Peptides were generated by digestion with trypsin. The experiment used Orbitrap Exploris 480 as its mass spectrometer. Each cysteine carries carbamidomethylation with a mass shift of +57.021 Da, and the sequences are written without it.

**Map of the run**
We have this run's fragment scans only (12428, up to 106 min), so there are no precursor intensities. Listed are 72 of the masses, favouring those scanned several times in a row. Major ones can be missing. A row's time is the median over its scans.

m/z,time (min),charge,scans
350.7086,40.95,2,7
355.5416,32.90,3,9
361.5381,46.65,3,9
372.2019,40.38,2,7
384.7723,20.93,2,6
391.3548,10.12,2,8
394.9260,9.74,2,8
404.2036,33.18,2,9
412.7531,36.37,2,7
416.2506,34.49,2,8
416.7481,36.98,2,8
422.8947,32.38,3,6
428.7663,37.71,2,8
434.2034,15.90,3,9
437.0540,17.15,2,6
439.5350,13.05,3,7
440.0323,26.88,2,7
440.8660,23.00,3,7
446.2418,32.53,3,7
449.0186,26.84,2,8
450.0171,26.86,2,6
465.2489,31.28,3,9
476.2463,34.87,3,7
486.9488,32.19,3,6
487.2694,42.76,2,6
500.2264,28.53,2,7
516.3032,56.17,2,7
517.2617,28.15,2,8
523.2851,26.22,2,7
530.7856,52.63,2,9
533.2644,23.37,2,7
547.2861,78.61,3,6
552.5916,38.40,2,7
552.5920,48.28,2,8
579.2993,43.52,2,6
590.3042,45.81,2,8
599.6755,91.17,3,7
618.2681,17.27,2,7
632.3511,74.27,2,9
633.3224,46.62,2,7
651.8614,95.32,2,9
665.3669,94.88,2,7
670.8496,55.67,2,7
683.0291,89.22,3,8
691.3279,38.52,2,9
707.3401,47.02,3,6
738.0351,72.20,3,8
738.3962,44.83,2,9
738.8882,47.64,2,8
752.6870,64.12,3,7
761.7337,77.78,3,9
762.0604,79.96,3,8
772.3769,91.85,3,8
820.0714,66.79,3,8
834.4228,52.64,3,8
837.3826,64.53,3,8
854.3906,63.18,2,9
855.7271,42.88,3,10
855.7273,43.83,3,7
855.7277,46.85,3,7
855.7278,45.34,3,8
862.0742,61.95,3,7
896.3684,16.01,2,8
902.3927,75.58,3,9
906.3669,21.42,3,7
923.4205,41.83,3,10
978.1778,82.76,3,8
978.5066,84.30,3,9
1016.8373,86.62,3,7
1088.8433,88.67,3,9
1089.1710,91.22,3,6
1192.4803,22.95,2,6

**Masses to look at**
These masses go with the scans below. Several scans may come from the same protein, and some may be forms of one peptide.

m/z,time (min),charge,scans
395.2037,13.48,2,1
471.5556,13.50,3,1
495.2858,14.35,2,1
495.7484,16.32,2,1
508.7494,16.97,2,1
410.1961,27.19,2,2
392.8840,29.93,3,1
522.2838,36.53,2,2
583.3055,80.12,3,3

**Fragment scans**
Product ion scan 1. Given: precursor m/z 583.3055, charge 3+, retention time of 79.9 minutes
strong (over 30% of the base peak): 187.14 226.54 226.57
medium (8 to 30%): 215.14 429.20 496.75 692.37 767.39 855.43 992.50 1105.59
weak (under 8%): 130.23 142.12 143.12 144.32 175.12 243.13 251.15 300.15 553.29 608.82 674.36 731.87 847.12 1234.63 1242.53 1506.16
Top hit: TIADLELHYQEFIR (prob. 99%)
Peak labels:
187.14 → a2
855.43 → y6
992.50 → y7
767.39 → y12^2+
496.75 → y7^2+
215.14 → b2
429.20 → internal ADLE
692.37 → y5
1105.59 → y8
674.36 → y10^2+
553.29 → y8^2+
175.12 → y1
251.15 → internal LH
731.87 → y11^2+
1234.63 → y9
608.82 → y9-18^2+
243.13 → internal LE

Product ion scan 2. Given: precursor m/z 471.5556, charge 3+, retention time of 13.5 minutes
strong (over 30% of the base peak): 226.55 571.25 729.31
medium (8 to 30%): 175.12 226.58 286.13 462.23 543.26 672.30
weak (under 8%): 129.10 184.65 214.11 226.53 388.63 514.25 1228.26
Top hit: DREAAEGLGSHDR (prob. 99%)
Peak labels:
571.25 → y5
729.31 → b7
543.26 → b5
175.12 → y1
286.13 → y5^2+
672.30 → b6
214.11 → y3^2+
514.25 → y4

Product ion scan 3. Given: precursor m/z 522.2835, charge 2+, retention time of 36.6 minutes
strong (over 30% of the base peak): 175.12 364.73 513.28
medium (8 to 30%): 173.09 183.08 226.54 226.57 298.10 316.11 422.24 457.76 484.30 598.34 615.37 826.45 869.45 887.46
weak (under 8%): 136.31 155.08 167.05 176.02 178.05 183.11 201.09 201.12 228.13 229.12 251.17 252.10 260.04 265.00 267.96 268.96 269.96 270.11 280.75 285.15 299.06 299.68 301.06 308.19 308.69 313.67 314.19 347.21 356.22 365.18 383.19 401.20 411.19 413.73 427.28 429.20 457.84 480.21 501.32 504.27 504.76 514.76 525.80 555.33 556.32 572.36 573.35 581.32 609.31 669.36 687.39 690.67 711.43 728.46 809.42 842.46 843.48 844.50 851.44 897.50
Top hit: AEDRANVLR (prob. 80%) or EADRANVLR (prob. 15%)
The peaks leave doubt about the order of one residue pair.
Peak labels, assuming the first:
364.73 → y6^2+
513.28 → precursor-18^2+
175.12 → y1
173.09 → a2
298.10 → b3-18
316.11 → b3
826.45 → y7-17
422.24 → y7^2+
869.45 → b8
183.08 → b2-18
711.43 → y6-17
201.09 → b2
356.22 → y6-17^2+
843.48 → y7
728.46 → y6
413.73 → y7-17^2+
851.44 → b8-18
285.15 → internal ANV

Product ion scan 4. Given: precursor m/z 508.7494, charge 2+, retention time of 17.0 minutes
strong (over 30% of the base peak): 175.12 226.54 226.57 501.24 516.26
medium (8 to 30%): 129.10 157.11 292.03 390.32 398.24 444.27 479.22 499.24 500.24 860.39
Top hit: RPFDPNDR (prob. 75%)
Peak labels:
501.24 → y4
516.26 → b4
175.12 → y1
500.24 → precursor-17^2+
157.11 → y1-18
499.24 → b4-17
860.39 → y7

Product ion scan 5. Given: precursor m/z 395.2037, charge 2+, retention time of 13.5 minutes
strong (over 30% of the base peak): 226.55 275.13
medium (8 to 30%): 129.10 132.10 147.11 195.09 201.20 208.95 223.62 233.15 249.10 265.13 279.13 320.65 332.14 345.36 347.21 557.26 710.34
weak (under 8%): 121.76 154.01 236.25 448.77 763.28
Top hit: HHGPQTL (prob. 90%)
Peak labels:
275.13 → b2
557.26 → b5
332.14 → b3
132.10 → y1
320.65 → b6-18^2+
279.13 → b5^2+
233.15 → y2

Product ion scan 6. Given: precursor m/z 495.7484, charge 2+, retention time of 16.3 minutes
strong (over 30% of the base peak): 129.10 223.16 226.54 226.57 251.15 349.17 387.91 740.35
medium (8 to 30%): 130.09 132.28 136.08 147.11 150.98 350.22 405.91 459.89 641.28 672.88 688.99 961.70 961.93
Top hit: HLVYESDK (prob. 99%)
Peak labels:
223.16 → a2
251.15 → b2
129.10 → y1-18
349.17 → y3
740.35 → y6
641.28 → y5
130.09 → y1-17
136.08 → imm. Y
147.11 → y1
350.22 → b3

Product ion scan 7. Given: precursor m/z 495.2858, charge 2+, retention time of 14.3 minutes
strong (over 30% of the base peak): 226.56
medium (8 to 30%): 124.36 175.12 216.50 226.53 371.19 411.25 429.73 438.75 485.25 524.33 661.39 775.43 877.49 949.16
Top hit: ITNHIHVR (prob. 99%)
Peak labels:
524.33 → y4
775.43 → y6
438.75 → y7^2+
661.39 → y5
175.12 → y1
411.25 → y3

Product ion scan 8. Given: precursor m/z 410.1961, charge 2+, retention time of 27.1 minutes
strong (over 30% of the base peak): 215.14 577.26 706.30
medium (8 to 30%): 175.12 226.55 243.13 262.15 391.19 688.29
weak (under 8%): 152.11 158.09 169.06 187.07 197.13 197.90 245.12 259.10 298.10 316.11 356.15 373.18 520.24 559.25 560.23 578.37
Top hit: LEGEESR (prob. 99%)
Peak labels:
577.26 → y5
215.14 → a2
706.30 → y6
262.15 → y2
243.13 → b2
391.19 → y3
688.29 → y6-18
175.12 → y1
187.07 → internal EG
158.09 → y1-17
559.25 → y5-18
560.23 → y5-17
520.24 → y4
373.18 → y3-18
245.12 → y2-17
169.06 → internal EG-18
298.10 → internal EGE-18
316.11 → internal EGE

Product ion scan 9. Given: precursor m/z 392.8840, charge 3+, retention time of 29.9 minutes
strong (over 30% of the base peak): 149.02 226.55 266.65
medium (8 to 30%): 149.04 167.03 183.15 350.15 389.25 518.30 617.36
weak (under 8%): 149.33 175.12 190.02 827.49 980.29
Top hit: PDHPIVETLR (prob. 99%)
Peak labels:
617.36 → y5
518.30 → y4
389.25 → y3
350.15 → b3
175.12 → y1
827.49 → y7

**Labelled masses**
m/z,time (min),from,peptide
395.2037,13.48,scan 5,HHGPQTL
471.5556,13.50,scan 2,DREAAEGLGSHDR
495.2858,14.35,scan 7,ITNHIHVR
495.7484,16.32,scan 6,HLVYESDK
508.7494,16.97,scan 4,RPFDPNDR (uncertain)
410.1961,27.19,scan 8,LEGEESR
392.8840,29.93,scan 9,PDHPIVETLR
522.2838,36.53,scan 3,AEDRANVLR (uncertain)
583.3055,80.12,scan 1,TIADLELHYQEFIR